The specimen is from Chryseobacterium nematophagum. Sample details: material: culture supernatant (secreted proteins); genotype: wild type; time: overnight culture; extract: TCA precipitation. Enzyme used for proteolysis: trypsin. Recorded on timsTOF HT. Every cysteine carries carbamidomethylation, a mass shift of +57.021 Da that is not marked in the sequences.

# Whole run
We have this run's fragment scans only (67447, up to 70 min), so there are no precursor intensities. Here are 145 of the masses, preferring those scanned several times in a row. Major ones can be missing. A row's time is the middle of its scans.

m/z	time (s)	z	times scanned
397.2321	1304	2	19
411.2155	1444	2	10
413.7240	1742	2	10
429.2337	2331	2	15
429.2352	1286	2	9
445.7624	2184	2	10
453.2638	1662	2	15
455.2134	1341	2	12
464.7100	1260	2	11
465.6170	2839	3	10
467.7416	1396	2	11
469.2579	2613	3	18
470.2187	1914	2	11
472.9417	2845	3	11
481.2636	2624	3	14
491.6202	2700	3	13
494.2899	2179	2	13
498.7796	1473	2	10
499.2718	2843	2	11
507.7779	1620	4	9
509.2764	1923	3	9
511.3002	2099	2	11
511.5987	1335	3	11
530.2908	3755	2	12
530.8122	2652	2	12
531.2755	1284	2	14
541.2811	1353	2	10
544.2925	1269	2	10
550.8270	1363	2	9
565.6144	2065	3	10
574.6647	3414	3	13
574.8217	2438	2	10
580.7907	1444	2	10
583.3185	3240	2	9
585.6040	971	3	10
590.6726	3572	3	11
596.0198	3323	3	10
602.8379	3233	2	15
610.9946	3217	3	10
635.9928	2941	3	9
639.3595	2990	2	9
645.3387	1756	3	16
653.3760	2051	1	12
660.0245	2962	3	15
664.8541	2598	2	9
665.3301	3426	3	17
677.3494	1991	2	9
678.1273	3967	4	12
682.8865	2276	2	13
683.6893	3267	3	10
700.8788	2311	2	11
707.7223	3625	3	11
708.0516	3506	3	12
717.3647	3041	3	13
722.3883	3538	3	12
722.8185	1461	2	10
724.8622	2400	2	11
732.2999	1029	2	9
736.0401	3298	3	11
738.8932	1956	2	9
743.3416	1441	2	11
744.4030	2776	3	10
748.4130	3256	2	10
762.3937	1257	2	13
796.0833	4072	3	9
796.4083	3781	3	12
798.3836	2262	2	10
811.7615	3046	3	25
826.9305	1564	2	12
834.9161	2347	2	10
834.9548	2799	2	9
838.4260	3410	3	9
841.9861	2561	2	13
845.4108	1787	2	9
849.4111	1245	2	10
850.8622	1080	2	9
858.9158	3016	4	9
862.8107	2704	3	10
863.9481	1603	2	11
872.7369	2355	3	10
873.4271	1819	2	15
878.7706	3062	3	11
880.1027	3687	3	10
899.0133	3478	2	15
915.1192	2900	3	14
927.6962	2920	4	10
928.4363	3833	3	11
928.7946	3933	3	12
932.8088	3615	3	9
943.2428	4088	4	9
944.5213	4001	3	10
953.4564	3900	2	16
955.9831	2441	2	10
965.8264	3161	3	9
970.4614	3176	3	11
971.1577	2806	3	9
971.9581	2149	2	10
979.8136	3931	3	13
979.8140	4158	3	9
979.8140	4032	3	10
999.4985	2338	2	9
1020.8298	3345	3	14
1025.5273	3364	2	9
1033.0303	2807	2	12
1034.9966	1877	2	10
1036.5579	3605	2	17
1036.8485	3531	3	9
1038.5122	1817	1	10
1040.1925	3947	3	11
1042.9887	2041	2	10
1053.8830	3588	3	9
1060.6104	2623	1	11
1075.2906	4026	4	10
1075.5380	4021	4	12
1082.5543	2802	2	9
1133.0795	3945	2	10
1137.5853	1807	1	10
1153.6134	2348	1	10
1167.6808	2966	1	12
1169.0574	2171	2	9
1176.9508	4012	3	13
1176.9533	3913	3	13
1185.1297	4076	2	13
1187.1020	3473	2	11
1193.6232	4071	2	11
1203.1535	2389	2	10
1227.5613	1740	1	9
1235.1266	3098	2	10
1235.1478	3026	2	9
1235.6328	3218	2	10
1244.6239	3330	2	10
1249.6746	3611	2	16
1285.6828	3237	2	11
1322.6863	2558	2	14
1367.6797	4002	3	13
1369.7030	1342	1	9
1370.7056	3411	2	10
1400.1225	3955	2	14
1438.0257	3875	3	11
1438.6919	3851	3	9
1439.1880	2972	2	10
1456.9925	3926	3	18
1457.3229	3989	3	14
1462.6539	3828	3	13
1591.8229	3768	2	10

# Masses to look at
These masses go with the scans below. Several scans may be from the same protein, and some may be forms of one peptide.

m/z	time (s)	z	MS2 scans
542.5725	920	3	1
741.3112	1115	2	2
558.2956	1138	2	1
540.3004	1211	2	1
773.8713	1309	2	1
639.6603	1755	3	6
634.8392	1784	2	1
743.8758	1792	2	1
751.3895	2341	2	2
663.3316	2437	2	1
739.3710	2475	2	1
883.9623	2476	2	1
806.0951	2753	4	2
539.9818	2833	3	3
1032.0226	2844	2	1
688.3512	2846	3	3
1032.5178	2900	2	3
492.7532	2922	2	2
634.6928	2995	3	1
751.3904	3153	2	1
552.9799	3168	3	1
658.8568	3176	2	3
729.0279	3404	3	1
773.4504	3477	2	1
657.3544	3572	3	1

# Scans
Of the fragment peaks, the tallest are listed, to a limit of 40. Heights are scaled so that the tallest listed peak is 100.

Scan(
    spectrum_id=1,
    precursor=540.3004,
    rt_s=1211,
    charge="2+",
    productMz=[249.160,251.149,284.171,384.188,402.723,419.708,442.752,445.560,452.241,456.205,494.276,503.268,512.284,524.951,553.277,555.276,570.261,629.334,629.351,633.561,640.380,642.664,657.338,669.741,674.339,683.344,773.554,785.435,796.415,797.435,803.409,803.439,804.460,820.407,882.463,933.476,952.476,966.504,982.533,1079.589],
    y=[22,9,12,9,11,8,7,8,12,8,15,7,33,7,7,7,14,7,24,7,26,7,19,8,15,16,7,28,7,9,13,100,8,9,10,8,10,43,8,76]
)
Ion assignments: y2+ +HK 284.171, y4+ +DI 512.284, y5+ +K 640.380, y6+ +Y 803.439, y7+ +Y 966.504, b5+ 683.344, b6+ +I 796.415, b7+ +H 933.476, y4-H2O+ 494.276, y6-H2O+ 785.435, a2+ 249.160, precursor+ 1079.589, internal IH 251.149
Shortlist: {"LYYKDIHK": "99%"}

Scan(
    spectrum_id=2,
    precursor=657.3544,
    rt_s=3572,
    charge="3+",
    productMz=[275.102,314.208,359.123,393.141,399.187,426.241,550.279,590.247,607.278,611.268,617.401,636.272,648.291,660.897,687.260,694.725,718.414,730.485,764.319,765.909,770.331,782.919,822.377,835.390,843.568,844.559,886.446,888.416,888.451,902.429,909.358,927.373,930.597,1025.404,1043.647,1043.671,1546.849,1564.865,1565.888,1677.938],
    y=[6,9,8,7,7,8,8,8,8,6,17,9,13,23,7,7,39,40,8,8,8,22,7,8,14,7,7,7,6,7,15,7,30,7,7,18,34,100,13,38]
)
Ion assignments: y6+ 617.401, y7+ +L 730.485, y8+ +L 843.568, y9+ +S 930.597, y10+ +L 1043.671, y12++ +NY 660.897, y13++ +D 718.414, y14+ +E 1564.865, y14++ 782.919, y15+ +I 1677.938, b6+ 764.319, b7+ +Y 927.373, y14-H2O+ 1546.849, b2-H2O+ 275.102, b7-H2O+ 909.358, internal LSL 314.208, internal EDN 359.123, internal DNY 393.141
Shortlist: {"EYIEDNYLSLLSAALKK": "99%"}

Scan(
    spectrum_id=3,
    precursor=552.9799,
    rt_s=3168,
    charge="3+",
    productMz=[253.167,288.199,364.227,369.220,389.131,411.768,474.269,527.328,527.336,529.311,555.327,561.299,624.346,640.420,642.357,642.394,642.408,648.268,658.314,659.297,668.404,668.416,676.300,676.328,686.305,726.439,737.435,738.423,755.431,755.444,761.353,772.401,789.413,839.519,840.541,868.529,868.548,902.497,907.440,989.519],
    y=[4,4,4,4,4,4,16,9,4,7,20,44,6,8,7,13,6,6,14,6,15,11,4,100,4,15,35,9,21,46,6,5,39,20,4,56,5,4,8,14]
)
Ion assignments: y4+ 474.269, y5+ +S 561.299, y6+ +D 676.328, y7+ +L 789.413, y8+ +L 902.497, b5+ 555.327, b7+ +IS 755.444, b8+ +L 868.529, y6-H2O+ 658.314, y6-NH3+ 659.297, b7-H2O+ 737.435, b7-NH3+ 738.423, b7-H2O++ 369.220, a5+ 527.328, internal DSGE 389.131
Shortlist: {"AIRDVISLLDSGELR": "99%"}

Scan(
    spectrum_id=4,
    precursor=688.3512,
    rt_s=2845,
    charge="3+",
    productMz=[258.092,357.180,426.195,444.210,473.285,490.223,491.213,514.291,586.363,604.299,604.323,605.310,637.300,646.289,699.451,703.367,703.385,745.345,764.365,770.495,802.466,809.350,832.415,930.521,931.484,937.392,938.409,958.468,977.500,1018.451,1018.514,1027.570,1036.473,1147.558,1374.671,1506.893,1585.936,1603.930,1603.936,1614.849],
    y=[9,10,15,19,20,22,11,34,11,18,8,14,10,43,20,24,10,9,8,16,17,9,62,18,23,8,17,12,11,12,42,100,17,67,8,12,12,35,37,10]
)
Ion assignments: y4+ 473.285, y5+ +I 586.363, y6+ +L 699.451, y7+ +A 770.495, y8+ +C 930.521, y9+ +P 1027.570, y9++ 514.291, b6+ 646.289, b7+ +Y 809.350, b8+ +Q 937.392, b9+ +V 1036.473, b9-H2O+ 1018.451
Shortlist: {"QYPAGEYQVPCALIIGQR": "99%"}
Apparently also in the isolation window: NIESVEVIDGSGR/2 at m/z 687.85, with b3+ 357.180, b4+ 444.210, y8+ 832.415, y9+ 931.484, y10+ 1018.514, y11+ 1147.558

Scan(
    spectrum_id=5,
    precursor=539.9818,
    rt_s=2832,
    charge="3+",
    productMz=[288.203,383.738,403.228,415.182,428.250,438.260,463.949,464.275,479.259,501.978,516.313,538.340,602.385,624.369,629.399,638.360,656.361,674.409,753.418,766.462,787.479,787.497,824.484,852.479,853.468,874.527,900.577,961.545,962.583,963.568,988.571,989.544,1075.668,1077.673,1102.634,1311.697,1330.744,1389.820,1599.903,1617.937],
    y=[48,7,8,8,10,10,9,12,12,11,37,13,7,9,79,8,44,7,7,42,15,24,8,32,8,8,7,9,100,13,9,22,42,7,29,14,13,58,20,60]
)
Ion assignments: y2+ +LR 288.203, y3+ +D 403.228, y4+ +I 516.313, y5+ +L 629.399, y6+ +H 766.462, y6++ 383.738, y8+ +PV 962.583, y9+ +L 1075.668, y9++ 538.340, y10++ +K 602.385, y12+ +GE 1389.820, y12+++ 463.949, b4+ 415.182, b6+ +KL 656.361, b7+ +P 753.418, b8+ +V 852.479, b9+ +H 989.544, b10+ +L 1102.634, b12+ +ID 1330.744, b6-H2O+ 638.360, a9+ 961.545, precursor+ 1617.937, internal LGEK 428.250
Shortlist: {"DLGEKLPVHLIDLR": "99%"}

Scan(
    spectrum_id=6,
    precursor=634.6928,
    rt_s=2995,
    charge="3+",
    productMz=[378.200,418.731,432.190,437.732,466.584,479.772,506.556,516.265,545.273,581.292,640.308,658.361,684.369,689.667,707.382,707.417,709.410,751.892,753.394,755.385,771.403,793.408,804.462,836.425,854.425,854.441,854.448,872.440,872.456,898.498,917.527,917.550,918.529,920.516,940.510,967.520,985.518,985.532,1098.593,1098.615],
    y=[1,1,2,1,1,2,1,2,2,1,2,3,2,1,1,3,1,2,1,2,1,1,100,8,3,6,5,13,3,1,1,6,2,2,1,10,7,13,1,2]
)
Ion assignments: y6+ 707.417, y7+ +P 804.462, y8+ +I 917.550, b6+ 684.369, b7+ +S 771.403, b8+ +T 872.440, b9+ +L 985.532, b10+ +I 1098.615, b7-H2O+ 753.394, b8-H2O+ 854.441, b9-H2O+ 967.520, internal PGNY 432.190, internal PGNYI 545.273, internal PGNYIL 658.361
Shortlist: {"NNKIDVSTLIPGNYILK": "90%"}

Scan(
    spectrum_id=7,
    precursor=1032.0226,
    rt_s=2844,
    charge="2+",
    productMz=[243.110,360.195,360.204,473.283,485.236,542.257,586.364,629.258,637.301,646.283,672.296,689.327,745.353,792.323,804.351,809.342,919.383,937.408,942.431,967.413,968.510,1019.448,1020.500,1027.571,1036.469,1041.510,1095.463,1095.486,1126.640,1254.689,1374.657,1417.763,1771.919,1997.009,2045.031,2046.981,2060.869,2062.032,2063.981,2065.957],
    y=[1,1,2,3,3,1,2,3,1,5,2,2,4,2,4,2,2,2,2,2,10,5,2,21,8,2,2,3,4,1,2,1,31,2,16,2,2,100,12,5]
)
The same neutral mass as scan 4, in a different charge state and at about the same time. Recurring here: that scan's b6+, b7+, b8+, b9+, y4+, y5+ and y9+.
Ion assignments: y3+ +GQR 360.195, y4+ +I 473.283, y5+ +I 586.364, y9+ 1027.571, y10+ +V 1126.640, y11+ +Q 1254.689, y12+ +Y 1417.763, y16+ 1771.919, b6+ 646.283, b7+ +Y 809.342, b8+ +Q 937.408, b9+ +V 1036.469, b6-NH3+ 629.258, b7-NH3+ 792.323, b8-H2O+ 919.383, b9-NH3+ 1019.448
Shortlist: {"QYPAGEYQVPCALIIGQR": "90%"}

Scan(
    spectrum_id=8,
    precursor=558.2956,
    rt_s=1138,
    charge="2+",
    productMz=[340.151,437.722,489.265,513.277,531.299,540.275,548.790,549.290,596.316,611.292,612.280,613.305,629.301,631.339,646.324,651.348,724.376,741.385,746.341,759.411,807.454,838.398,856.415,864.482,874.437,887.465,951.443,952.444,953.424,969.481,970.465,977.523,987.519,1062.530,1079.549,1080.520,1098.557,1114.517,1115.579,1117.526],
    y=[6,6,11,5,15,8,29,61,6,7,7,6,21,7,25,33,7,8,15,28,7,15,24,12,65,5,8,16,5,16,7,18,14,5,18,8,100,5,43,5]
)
Ion assignments: y4+ 531.299, y5+ +D 646.324, y6+ +I 759.411, y7+ +D 874.437, y7++ 437.722, y8+ +I 987.519, b6+ 741.385, b8+ +NN 969.481, y5-NH3+ 629.301, b3-NH3+ 340.151, b7-NH3+ 838.398, b8-NH3+ 952.444, precursor-H2O++ 549.290, precursor+ 1115.579
Shortlist: {"QIDIDRNNK": "99%"}

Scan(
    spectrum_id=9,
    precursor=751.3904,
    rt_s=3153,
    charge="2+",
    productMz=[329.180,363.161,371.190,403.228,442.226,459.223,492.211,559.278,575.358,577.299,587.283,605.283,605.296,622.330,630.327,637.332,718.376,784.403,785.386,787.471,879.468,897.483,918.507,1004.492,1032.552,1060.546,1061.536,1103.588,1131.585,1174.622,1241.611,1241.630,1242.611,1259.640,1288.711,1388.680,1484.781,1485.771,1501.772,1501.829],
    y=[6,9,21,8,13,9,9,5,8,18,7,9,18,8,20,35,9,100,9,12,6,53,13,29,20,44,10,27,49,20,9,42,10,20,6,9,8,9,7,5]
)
Ion assignments: y3+ +VER 403.228, y5+ +SF 637.332, y6+ +F 784.403, y7+ +I 897.483, y8+ +Y 1060.546, y9+ +A 1131.585, y10+ +Q 1259.640, y10++ 630.327, y11+ +E 1388.680, b3+ +IEQ 371.190, b4+ +A 442.226, b5+ +Y 605.296, b6+ +I 718.376, y7-H2O+ 879.468, y10-H2O+ 1241.630, y10-NH3+ 1242.611, b5-H2O+ 587.283, a5+ 577.299, precursor+ 1501.772, internal EQAY 492.211
Shortlist: {"IEQAYIFSFVER": "99%"}
Apparently also in the isolation window: SQIAANMNVNVTLK/2 at m/z 751.90, with b3+ 329.180, y7+ 787.471, y8+ 918.507, y9+ 1032.552, y10+ 1103.588, y11+ 1174.622

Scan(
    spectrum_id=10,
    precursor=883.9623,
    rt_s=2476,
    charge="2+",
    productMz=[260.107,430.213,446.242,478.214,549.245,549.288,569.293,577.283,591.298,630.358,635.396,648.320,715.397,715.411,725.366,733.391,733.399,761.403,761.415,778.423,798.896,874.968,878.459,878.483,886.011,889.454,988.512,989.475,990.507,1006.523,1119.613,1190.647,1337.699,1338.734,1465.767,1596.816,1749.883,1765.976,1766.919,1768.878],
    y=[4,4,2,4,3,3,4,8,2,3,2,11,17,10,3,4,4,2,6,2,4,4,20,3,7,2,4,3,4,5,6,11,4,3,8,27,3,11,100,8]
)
Ion assignments: y6+ 715.397, y7+ +Y 878.459, y8+ +Q 1006.523, y9+ +I 1119.613, y10+ +A 1190.647, y11+ +F 1337.699, y12+ +Q 1465.767, y12++ 733.391, y13+ +M 1596.816, b4+ 430.213, b5+ +F 577.283, b6+ +A 648.320, b7+ +I 761.403, b8+ +Q 889.454, y8-H2O+ 988.512, a5+ 549.288, precursor-H2O++ 874.968, precursor+ 1766.919, internal MQ 260.107, internal MQFA 478.214, internal PEKVD 569.293
Shortlist: {"AVMQFAIQYPEKVDK": "99%"}

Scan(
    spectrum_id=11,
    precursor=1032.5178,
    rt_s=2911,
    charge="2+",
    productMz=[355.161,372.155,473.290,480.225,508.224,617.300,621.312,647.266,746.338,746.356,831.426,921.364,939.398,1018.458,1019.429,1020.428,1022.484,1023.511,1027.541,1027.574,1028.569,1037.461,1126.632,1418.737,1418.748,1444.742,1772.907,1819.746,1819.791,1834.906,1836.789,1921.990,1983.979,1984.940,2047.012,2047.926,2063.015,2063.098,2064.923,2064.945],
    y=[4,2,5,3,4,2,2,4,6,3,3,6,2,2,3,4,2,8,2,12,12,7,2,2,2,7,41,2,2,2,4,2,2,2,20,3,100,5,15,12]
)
Compared with scan 7, this peptide measures about 0.99 Da heavier. The peaks in common include scan 7's y9+. Shifted by that mass: scan 7's b9+ to 1037.461, y12+ to 1418.748, y16+ to 1772.907.
Ion assignments: y9+ 1027.574, y12+ +YQ[+0.9840]V 1418.748, y16+ 1772.907, b9+ 1037.461, b3-NH3+ 372.155, b8-NH3+ 921.364, b9-NH3+ 1020.428, precursor-H2O++ 1023.511, internal PAGE 355.161, internal PAGEYQ[+0.9840] 647.266, y9+ iso1 1028.569
Shortlist: {"QYPAGEYQ[+0.9840]VPCALIIGQR": "85%"}

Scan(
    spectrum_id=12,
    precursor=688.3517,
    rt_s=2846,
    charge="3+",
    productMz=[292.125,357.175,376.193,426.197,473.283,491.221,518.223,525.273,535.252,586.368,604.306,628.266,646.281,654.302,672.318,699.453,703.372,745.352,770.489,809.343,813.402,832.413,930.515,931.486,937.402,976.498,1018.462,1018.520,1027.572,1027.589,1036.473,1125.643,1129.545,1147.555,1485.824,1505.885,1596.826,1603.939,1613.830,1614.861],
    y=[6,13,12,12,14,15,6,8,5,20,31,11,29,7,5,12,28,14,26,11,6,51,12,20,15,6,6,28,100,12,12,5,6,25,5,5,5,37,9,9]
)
The same precursor as scan 4 and at about the same time. Shared peaks include that scan's b8+, b9+, y4+, y5+, y6+, y7+, y8+ and y9+.
Ion assignments: y4+ 473.283, y5+ +I 586.368, y6+ +L 699.453, y7+ +A 770.489, y8+ +C 930.515, y9+ +P 1027.572, b2+ +QY 292.125, b6+ 646.281, b7+ +Y 809.343, b8+ +Q 937.402, b9+ +V 1036.473, b6-H2O+ 628.266, b9-H2O+ 1018.462, internal PAGEY 518.223
Shortlist: {"QYPAGEYQVPCALIIGQR": "99%"}
Apparently also in the isolation window: NIESVEVIDGSGR/2 at m/z 687.85, with b3+ 357.175, y4+ 376.193, y5+ 491.221, y6+ 604.306, b6+ 672.318, y7+ 703.372, y8+ 832.413, y9+ 931.486, y10+ 1018.520, y11+ 1147.555

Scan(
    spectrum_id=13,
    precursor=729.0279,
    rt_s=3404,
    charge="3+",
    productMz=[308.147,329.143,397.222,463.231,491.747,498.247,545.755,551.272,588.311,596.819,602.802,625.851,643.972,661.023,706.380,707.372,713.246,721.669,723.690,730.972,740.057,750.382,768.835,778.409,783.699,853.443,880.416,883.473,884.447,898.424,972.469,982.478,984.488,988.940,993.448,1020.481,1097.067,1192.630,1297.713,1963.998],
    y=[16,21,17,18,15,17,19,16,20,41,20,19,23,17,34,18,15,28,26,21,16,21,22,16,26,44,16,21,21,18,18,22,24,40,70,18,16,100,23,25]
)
Ion assignments: y6+ 706.380, y7+ +F 853.443, y8+ +E 982.478, y8++ 491.747, y10+ +PI 1192.630, y10++ 596.819, b5+ 551.272, b7+ +QA 750.382, b9+ +EN 993.448, b10++ +P 545.755, y10-NH3++ 588.311, y17-NH3++ 1020.481, internal QAE 329.143
Shortlist: {"AGHWVQAENPIEFMEVVTK": "90%"}

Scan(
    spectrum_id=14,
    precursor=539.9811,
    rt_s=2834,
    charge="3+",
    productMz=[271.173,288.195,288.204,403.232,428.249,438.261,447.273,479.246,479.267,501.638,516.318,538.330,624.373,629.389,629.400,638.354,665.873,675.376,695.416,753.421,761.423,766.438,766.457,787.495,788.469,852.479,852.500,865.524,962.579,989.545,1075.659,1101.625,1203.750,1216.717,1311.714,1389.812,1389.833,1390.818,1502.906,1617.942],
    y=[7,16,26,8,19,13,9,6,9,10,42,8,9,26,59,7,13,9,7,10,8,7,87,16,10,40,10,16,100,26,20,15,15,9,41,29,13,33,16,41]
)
The same precursor as scan 5 and at about the same time. Shared peaks include scan 5's y3+, y4+, y5+, y6+, y8+, y9+, y9++ and y12+.
Ion assignments: y2+ +LR 288.204, y3+ +D 403.232, y4+ +I 516.318, y5+ +L 629.400, y6+ +H 766.457, y7+ +V 865.524, y8+ +P 962.579, y9+ +L 1075.659, y9++ 538.330, y10+ +K 1203.750, y12+ +GE 1389.812, y12++ 695.416, y13+ +L 1502.906, y13+++ 501.638, b7+ 753.421, b8+ +V 852.479, b9+ +H 989.545, b12++ +LID 665.873, y2-NH3+ 271.173, b6-H2O+ 638.354, precursor+ 1617.942, internal LGEK 428.249, internal LPVH 447.273, y12+ iso1 1390.818
Shortlist: {"DLGEKLPVHLIDLR": "99%"}

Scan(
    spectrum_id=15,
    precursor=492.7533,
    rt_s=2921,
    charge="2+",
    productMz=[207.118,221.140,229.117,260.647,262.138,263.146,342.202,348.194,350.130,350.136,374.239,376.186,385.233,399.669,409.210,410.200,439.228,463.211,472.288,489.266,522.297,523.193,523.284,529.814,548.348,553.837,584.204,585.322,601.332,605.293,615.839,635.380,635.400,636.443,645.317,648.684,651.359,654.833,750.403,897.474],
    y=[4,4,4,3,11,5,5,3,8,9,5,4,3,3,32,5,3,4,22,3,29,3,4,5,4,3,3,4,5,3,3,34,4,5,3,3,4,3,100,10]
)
Ion assignments: y2+ +DK 262.138, y3+ +F 409.210, y4+ +L 522.297, y5+ +L 635.380, y6+ +D 750.403, y7+ +F 897.474, b3+ +SFD 350.136, b4+ +L 463.211, internal DLL 342.202, internal FDL 376.186
Shortlist: {"SFDLLFDK": "99%"}

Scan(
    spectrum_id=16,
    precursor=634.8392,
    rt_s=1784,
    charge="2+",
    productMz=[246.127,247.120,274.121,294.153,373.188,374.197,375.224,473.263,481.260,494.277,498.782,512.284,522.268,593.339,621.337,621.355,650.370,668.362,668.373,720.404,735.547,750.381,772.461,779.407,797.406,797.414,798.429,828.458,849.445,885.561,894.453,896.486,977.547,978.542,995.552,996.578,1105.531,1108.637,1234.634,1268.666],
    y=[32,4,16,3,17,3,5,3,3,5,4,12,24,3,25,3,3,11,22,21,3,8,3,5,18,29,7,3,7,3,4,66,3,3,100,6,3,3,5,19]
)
Ion assignments: y3+ +VEK 375.224, y4+ +H 512.284, y6+ +GV 668.373, y7+ +E 797.414, y8+ +V 896.486, y9+ +V 995.552, y10+ +I 1108.637, b2+ +CI 274.121, b3+ +V 373.188, b8+ 894.453, y4-H2O+ 494.277, y5-H2O+ 593.339, y7-H2O+ 779.407, y9-H2O+ 977.547, a2+ 246.127, precursor+ 1268.666
Shortlist: {"CIVVEGVHVEK": "99%"}

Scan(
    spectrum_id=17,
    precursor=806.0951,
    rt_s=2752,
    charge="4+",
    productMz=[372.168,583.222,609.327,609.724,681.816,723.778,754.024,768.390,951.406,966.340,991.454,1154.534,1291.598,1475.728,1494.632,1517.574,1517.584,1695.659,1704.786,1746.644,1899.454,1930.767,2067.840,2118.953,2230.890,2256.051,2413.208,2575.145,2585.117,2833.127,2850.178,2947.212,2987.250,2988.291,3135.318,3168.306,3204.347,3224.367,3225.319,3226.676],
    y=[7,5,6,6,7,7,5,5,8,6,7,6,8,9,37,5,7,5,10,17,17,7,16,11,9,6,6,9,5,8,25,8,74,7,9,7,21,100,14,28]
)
Ion assignments: y5+ 609.327, y8+ +MNH 991.454, y9+ +Y 1154.534, y10+ +H 1291.598, y11++ +A 681.816, y12+ +I 1475.728, y14+ +ND 1704.786, y18+ 2118.953, y19+ +H 2256.051, y22+ +SMT 2575.145, y24+ +CD 2850.178, y25+ +H 2987.250, b3+ +SFH 372.168, b8+ 966.340, b10++ +HD 609.724, b12++ +DL 723.778, b13+ +A 1517.574, b15+ +ND 1746.644, b17+ +IA 1930.767, b18+ +H 2067.840, b19+ +Y 2230.890, b24+ 2833.127
Shortlist: {"SFHCDSMTHDDLANDIAHYMNHYGIEK": "99%"}

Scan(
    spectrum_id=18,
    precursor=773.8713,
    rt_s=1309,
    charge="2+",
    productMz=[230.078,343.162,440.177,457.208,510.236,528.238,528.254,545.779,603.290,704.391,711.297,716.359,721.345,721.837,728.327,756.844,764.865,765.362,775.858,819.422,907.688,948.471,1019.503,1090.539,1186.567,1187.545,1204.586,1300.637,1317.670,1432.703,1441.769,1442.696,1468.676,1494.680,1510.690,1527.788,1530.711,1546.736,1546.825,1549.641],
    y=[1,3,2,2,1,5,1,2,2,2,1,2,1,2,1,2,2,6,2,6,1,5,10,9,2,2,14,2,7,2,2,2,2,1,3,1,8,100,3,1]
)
Ion assignments: y6+ 704.391, y7+ +D 819.422, y8+ +E 948.471, y9+ +A 1019.503, y10+ +A 1090.539, y10++ 545.779, y11+ +N 1204.586, y12+ +L 1317.670, y13++ +N 716.359, b2+ +DN 230.078, b3+ +L 343.162, b4+ +N 457.208, b5+ +A 528.238, b7+ +AE 728.327, y11-H2O+ 1186.567, y11-NH3+ 1187.545, y12-NH3+ 1300.637, b4-NH3+ 440.177, b5-H2O+ 510.236, b7-NH3+ 711.297, precursor-H2O++ 764.865, precursor-NH3++ 765.362, precursor+ 1546.736
Shortlist: {"DNLNAAEDNSDLKK": "99%"}

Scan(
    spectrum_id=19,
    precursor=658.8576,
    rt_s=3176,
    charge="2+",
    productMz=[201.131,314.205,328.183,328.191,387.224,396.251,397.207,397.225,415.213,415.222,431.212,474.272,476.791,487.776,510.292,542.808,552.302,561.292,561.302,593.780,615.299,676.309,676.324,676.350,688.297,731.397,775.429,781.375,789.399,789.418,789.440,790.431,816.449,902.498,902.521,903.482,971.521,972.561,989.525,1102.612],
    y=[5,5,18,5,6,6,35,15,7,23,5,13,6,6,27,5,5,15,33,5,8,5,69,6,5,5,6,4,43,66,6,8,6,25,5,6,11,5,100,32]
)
Relative to scan 3, the neutral mass is about 340.22 Da lighter. Shared peaks include that scan's y4+, y5+, y6+, y7+ and y8+. Moved by the same mass: scan 3's b7+ to 415.222 (b4+ here).
Ion assignments: y4+ 474.272, y5+ +S 561.302, y6+ +D 676.324, y7+ +L 789.418, y8+ +L 902.498, y9+ +S 989.525, y10+ +I 1102.612, b3+ +DVI 328.183, b4+ +S 415.222, y9-H2O+ 971.521, y10-H2O++ 542.808, b4-H2O+ 397.207, b5-H2O+ 510.292, a4+ 387.224
Shortlist: {"DVISLLDSGELR": "99%"}

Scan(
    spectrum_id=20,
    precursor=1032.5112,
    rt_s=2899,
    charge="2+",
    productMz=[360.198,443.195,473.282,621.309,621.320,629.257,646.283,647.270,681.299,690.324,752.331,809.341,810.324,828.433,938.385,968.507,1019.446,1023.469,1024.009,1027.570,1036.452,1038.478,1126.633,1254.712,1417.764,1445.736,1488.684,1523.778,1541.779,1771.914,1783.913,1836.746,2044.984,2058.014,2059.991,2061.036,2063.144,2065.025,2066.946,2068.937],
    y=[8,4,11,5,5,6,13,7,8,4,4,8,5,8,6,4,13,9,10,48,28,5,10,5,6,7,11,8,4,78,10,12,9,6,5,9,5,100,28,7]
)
Relative to scan 12, this peptide measures about 0.97 Da heavier. Shared peaks include scan 12's y4+ and y9+. Shifted by that mass: scan 12's b6+ to 647.270, b7+ to 810.324, b8+ to 938.385.
Ion assignments: y3+ +GQR 360.198, y4+ +I 473.282, y9+ 1027.570, y10+ +V 1126.633, y11+ +Q 1254.712, y12+ +Y 1417.764, y16+ 1771.914, b6+ 647.270, b7+ +Y 810.324, b8+ +Q 938.385, b4-H2O+ 443.195, b6-H2O+ 629.257, b9-H2O+ 1019.446, precursor-NH3++ 1024.009, internal PAGEYQ 646.283
Shortlist: {"Q[+0.9840]YPAGEYQVPCALIIGQR": "75%", "QYPAGEYQVPCALIIGQR with an M+1 precursor": "10%"}

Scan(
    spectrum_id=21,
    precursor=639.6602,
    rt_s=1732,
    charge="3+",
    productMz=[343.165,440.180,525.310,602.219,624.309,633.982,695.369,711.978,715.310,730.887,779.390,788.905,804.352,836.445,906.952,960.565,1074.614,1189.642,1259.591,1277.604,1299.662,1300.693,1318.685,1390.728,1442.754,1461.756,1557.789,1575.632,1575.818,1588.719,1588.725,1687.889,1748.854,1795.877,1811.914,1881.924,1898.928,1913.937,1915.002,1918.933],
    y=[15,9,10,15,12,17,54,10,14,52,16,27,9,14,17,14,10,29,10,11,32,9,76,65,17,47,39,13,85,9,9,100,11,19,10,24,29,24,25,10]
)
Against scan 18, the neutral mass is about 370.23 Da heavier. The peaks in common include scan 18's b3+. Moved by the same mass, divided by the ion's charge: that scan's y6+ to 1074.614 (y9+ here), y7+ to 1189.642 (y10+ here), y8+ to 1318.685 (y11+ here), y10++ to 730.887 (y13++ here), y12+ to 1687.889 (y15+ here).
Ion assignments: y8+ 960.565, y9+ +N 1074.614, y10+ +D 1189.642, y11+ +E 1318.685, y12++ +A 695.369, y13++ +A 730.887, y15+ +LN 1687.889, b3+ +DNL 343.165, y11-H2O+ 1300.693, y13-H2O+ 1442.754, y14-NH3+ 1557.789, y14-NH3++ 779.390, b4-NH3+ 440.180, precursor-NH3+++ 633.982
Shortlist: {"DNLNAAEDNSDLKKLEK": "99%"}

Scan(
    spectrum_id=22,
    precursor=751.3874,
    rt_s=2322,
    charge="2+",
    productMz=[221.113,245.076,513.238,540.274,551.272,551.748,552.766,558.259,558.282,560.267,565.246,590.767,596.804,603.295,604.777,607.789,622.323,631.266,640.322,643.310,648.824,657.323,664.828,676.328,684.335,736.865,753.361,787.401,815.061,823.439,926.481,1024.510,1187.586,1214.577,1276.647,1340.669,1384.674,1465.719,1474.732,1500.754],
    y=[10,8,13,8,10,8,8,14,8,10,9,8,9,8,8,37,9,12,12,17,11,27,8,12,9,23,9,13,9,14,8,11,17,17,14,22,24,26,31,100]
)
Ion assignments: y7+ 787.401, b11+ 1214.577, b11++ 607.789, b12++ +V 657.323, b13+ +A 1384.674
Shortlist: {"TSLNDALRDNNVAV": "90%"}

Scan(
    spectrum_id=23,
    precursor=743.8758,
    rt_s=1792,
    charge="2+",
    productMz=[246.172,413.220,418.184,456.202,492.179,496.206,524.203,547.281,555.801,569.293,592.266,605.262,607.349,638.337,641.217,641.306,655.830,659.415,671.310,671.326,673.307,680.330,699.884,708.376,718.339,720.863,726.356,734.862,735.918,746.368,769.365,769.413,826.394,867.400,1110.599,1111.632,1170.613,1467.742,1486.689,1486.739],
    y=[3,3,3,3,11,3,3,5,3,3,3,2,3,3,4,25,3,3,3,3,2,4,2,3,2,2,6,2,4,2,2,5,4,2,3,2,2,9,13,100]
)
Ion assignments: y3+ +HEK 413.220, y5+ +PM 641.306, y6+ +K 769.413, y9+ +DIL 1110.599, y9++ 555.801, b5+ 492.179, b6+ +I 605.262, b7+ +L 718.339, y9-NH3++ 547.281, y11-H2O++ 655.830, precursor-H2O++ 734.862, precursor+ 1486.739
Shortlist: {"TGSMDILKPMHEK": "99%"}

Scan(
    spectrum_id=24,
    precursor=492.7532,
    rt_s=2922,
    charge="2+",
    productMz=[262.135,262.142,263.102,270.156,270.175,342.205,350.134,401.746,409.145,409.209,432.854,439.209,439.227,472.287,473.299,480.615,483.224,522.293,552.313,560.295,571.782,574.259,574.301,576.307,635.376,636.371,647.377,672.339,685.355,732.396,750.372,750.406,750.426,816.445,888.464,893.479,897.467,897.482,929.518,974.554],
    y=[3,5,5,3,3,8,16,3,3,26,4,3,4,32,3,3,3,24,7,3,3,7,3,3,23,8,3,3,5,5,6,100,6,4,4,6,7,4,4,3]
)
The same precursor as scan 15 and at about the same time. The peaks in common include scan 15's b3+, y2+, y3+, y4+, y5+, y6+ and y7+.
Ion assignments: y2+ +DK 262.142, y3+ +F 409.209, y4+ +L 522.293, y5+ +L 635.376, y6+ +D 750.406, y7+ +F 897.467, b3+ +SFD 350.134, b5+ +LL 576.307, y6-H2O+ 732.396, internal FD 263.102, internal DLL 342.205
Shortlist: {"SFDLLFDK": "99%"}

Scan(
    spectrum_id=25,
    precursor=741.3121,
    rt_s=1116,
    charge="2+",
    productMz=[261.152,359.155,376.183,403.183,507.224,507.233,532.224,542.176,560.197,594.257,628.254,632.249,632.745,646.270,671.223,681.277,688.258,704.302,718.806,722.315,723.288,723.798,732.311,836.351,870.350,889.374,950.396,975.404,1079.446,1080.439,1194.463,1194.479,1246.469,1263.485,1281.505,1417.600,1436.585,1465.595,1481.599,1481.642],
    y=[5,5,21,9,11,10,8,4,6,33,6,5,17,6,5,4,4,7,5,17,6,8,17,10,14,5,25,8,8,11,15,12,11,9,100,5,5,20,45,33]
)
Ion assignments: y3+ +DNK 376.183, y4+ +M 507.224, y5+ +S 594.257, y6+ +Q 722.315, y7+ +N 836.351, y8+ +N 950.396, y9+ +E 1079.446, y10+ +D 1194.463, y11+ +S 1281.505, b4+ 403.183, b5+ +E 532.224, b6+ +N 646.270, b9+ +NQS 975.404, y3-NH3+ 359.155, y6-H2O+ 704.302, y11-H2O+ 1263.485, y11-H2O++ 632.249, y11-NH3++ 632.745, b6-H2O+ 628.254, precursor-H2O++ 732.311
Shortlist: {"SISDENNQSMDNK": "99%"}

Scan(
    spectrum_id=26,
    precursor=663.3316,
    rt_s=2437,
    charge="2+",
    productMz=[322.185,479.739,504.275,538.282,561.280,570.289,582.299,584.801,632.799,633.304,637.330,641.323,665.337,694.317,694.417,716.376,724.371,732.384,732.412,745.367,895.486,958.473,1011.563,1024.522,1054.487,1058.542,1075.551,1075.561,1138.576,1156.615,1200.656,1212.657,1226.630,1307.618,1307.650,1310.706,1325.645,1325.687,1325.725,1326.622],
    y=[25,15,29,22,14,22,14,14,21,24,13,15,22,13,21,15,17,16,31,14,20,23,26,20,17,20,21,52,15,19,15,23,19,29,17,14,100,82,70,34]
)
Ion assignments: -
Shortlist: unassigned

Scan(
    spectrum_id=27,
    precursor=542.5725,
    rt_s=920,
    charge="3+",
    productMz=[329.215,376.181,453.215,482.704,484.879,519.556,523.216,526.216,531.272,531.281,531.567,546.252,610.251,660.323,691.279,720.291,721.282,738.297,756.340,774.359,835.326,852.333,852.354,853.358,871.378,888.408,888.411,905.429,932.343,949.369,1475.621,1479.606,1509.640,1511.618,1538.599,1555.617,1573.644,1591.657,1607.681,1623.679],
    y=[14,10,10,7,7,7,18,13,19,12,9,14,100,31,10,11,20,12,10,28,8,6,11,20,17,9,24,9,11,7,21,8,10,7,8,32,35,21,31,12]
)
Ion assignments: y3+ +DNK 376.181, y4+ +M[+15.9949] 523.216, y5+ +S 610.251, y6+ +Q 738.297, y7+ +N 852.354, b3+ +KSI 329.215, b5+ +SD 531.281, b6+ +E 660.323, b7+ +N 774.359, b8+ +N 888.408, b13+ 1479.606, y5-CH4SO+ 546.252, y6-H2O+ 720.291, y6-NH3+ 721.282, y7-NH3+ 835.326, y8-NH3+ 949.369, b7-H2O+ 756.340, b8-NH3+ 871.378
Shortlist: {"KSISDENNQSM[+15.9949]DNK": "99%"}

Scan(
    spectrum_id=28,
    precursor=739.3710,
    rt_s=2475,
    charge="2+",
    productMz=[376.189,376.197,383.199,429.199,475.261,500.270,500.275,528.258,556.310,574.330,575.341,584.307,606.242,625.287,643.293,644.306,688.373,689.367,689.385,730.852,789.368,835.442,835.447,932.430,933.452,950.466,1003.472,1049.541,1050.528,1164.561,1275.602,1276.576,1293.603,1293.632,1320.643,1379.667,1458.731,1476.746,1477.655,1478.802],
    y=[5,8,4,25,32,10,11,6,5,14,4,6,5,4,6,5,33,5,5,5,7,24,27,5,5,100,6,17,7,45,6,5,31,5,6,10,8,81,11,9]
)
Ion assignments: y3+ +NSR 376.197, y4+ +V 475.261, y5+ +V 574.330, y6+ +N 688.373, y7+ +F 835.442, y8+ +D 950.466, y9+ +V 1049.541, y10+ +D 1164.561, y11+ +E 1293.603, b4+ 429.199, b6+ +VD 643.293, b9+ +FNV 1003.472, y8-NH3+ 933.452, y11-H2O+ 1275.602, y11-NH3+ 1276.576, b6-H2O+ 625.287, precursor-NH3++ 730.852
Shortlist: {"ALEDVDFNVVNSR": "99%"}

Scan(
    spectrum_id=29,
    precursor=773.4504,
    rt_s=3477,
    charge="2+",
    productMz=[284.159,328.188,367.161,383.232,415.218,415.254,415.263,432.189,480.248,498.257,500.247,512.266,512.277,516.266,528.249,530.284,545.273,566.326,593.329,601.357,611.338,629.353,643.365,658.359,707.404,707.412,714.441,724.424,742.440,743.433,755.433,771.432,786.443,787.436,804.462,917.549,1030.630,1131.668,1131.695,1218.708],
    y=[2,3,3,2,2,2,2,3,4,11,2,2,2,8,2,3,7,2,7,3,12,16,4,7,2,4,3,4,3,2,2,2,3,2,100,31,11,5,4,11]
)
Relative to scan 6, this peptide measures about 356.17 Da lighter. The peaks in common include scan 6's y6+, y7+ and y8+. Moved by the same mass: that scan's b8+ to 516.266 (b5+ here), b9+ to 629.353 (b6+ here), b10+ to 742.440 (b7+ here).
Ion assignments: y6+ 707.412, y7+ +P 804.462, y8+ +I 917.549, y9+ +L 1030.630, y10+ +T 1131.668, y11+ +S 1218.708, b3+ +IDV 328.188, b4+ +S 415.218, b5+ +T 516.266, b6+ +L 629.353, b7+ +I 742.440, y7-NH3+ 787.436, b5-H2O+ 498.257, b6-H2O+ 611.338, b7-H2O+ 724.424, a6+ 601.357, a7+ 714.441, internal STLI 415.254, internal PGNY 432.189, internal PGNYI 545.273, internal PGNYIL 658.359
Shortlist: {"IDVSTLIPGNYILK": "90%"}

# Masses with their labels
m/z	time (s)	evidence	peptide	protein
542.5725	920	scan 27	KSISDENNQSM[+15.9949]DNK	T9SS C-terminal target domain-containing protein (A0A3M7LEQ2)
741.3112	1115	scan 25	SISDENNQSMDNK	T9SS C-terminal target domain-containing protein (A0A3M7LEQ2)
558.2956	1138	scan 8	QIDIDRNNK	T9SS C-terminal target domain-containing protein (A0A3M7LEQ2)
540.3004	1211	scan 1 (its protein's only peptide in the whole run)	LYYKDIHK	purM (rests on one peptide)
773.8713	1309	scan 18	DNLNAAEDNSDLKK	dnaA
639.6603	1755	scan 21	DNLNAAEDNSDLKKLEK	dnaA
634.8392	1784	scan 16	CIVVEGVHVEK	2,3,4,5-tetrahydropyridine-2,6-dicarboxylate N-succinyltransferase (A0A3M7LCY1)
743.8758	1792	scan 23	TGSMDILKPMHEK	ATP-dependent Clp protease adaptor ClpS (A0A3M7L8I0)
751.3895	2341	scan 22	TSLNDALRDNNVAV	2,3,4,5-tetrahydropyridine-2,6-dicarboxylate N-succinyltransferase (A0A3M7LCY1)
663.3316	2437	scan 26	unknown	-
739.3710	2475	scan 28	ALEDVDFNVVNSR	Alpha/beta fold hydrolase (A0A3M7L9U5)
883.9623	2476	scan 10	AVMQFAIQYPEKVDK	Alpha/beta fold hydrolase (A0A3M7L9U5)
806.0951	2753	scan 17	SFHCDSMTHDDLANDIAHYMNHYGIEK	Alpha/beta fold hydrolase (A0A3M7L9U5)
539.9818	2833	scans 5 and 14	DLGEKLPVHLIDLR	Alpha/beta fold hydrolase (A0A3M7L9U5)
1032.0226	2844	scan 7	QYPAGEYQVPCALIIGQR	2,3,4,5-tetrahydropyridine-2,6-dicarboxylate N-succinyltransferase (A0A3M7LCY1)
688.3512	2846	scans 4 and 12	QYPAGEYQVPCALIIGQR	2,3,4,5-tetrahydropyridine-2,6-dicarboxylate N-succinyltransferase (A0A3M7LCY1)
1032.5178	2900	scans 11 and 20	QYPAGEYQ[+0.9840]VPCALIIGQR	2,3,4,5-tetrahydropyridine-2,6-dicarboxylate N-succinyltransferase (A0A3M7LCY1)
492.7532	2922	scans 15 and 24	SFDLLFDK	dnaA
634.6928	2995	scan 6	NNKIDVSTLIPGNYILK	T9SS C-terminal target domain-containing protein (A0A3M7LEQ2)
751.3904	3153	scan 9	IEQAYIFSFVER	T9SS C-terminal target domain-containing protein (A0A3M7LEQ2)
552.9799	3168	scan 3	AIRDVISLLDSGELR	2,3,4,5-tetrahydropyridine-2,6-dicarboxylate N-succinyltransferase (A0A3M7LCY1)
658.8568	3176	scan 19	DVISLLDSGELR	2,3,4,5-tetrahydropyridine-2,6-dicarboxylate N-succinyltransferase (A0A3M7LCY1)
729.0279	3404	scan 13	AGHWVQAENPIEFMEVVTK	Alpha/beta fold hydrolase (A0A3M7L9U5)
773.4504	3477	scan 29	IDVSTLIPGNYILK	T9SS C-terminal target domain-containing protein (A0A3M7LEQ2)
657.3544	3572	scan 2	EYIEDNYLSLLSAALKK	dnaA

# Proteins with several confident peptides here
- Scans 2, 15, 18, 21 and 24: 4 peptides of Chromosomal replication initiator protein DnaA (dnaA, A0A3M7TFP9). These scans cover residues 18-42 and 64-80 of its 484 residues.
- Scans 3, 4, 7, 11, 12, 16, 19, 20 and 22: 5 peptides of 2,3,4,5-tetrahydropyridine-2,6-dicarboxylate N-succinyltransferase (D1632_10900, A0A3M7LCY1). These scans cover residues 25-39, 177-187, 232-249 and 257-270 of its 270 residues.
- Scans 5, 10, 13, 14, 17 and 28: 5 peptides of Alpha/beta fold hydrolase (D1632_07800, A0A3M7L9U5). These scans cover residues 37-50, 55-81, 93-107, 128-140 and 236-254 of its 260 residues.
- Scans 6, 8, 9, 25, 27 and 29: 6 peptides of T9SS C-terminal target domain-containing protein (D1632_01350, A0A3M7LEQ2). These scans cover residues 228-241, 263-274 and 278-300 of its 316 residues.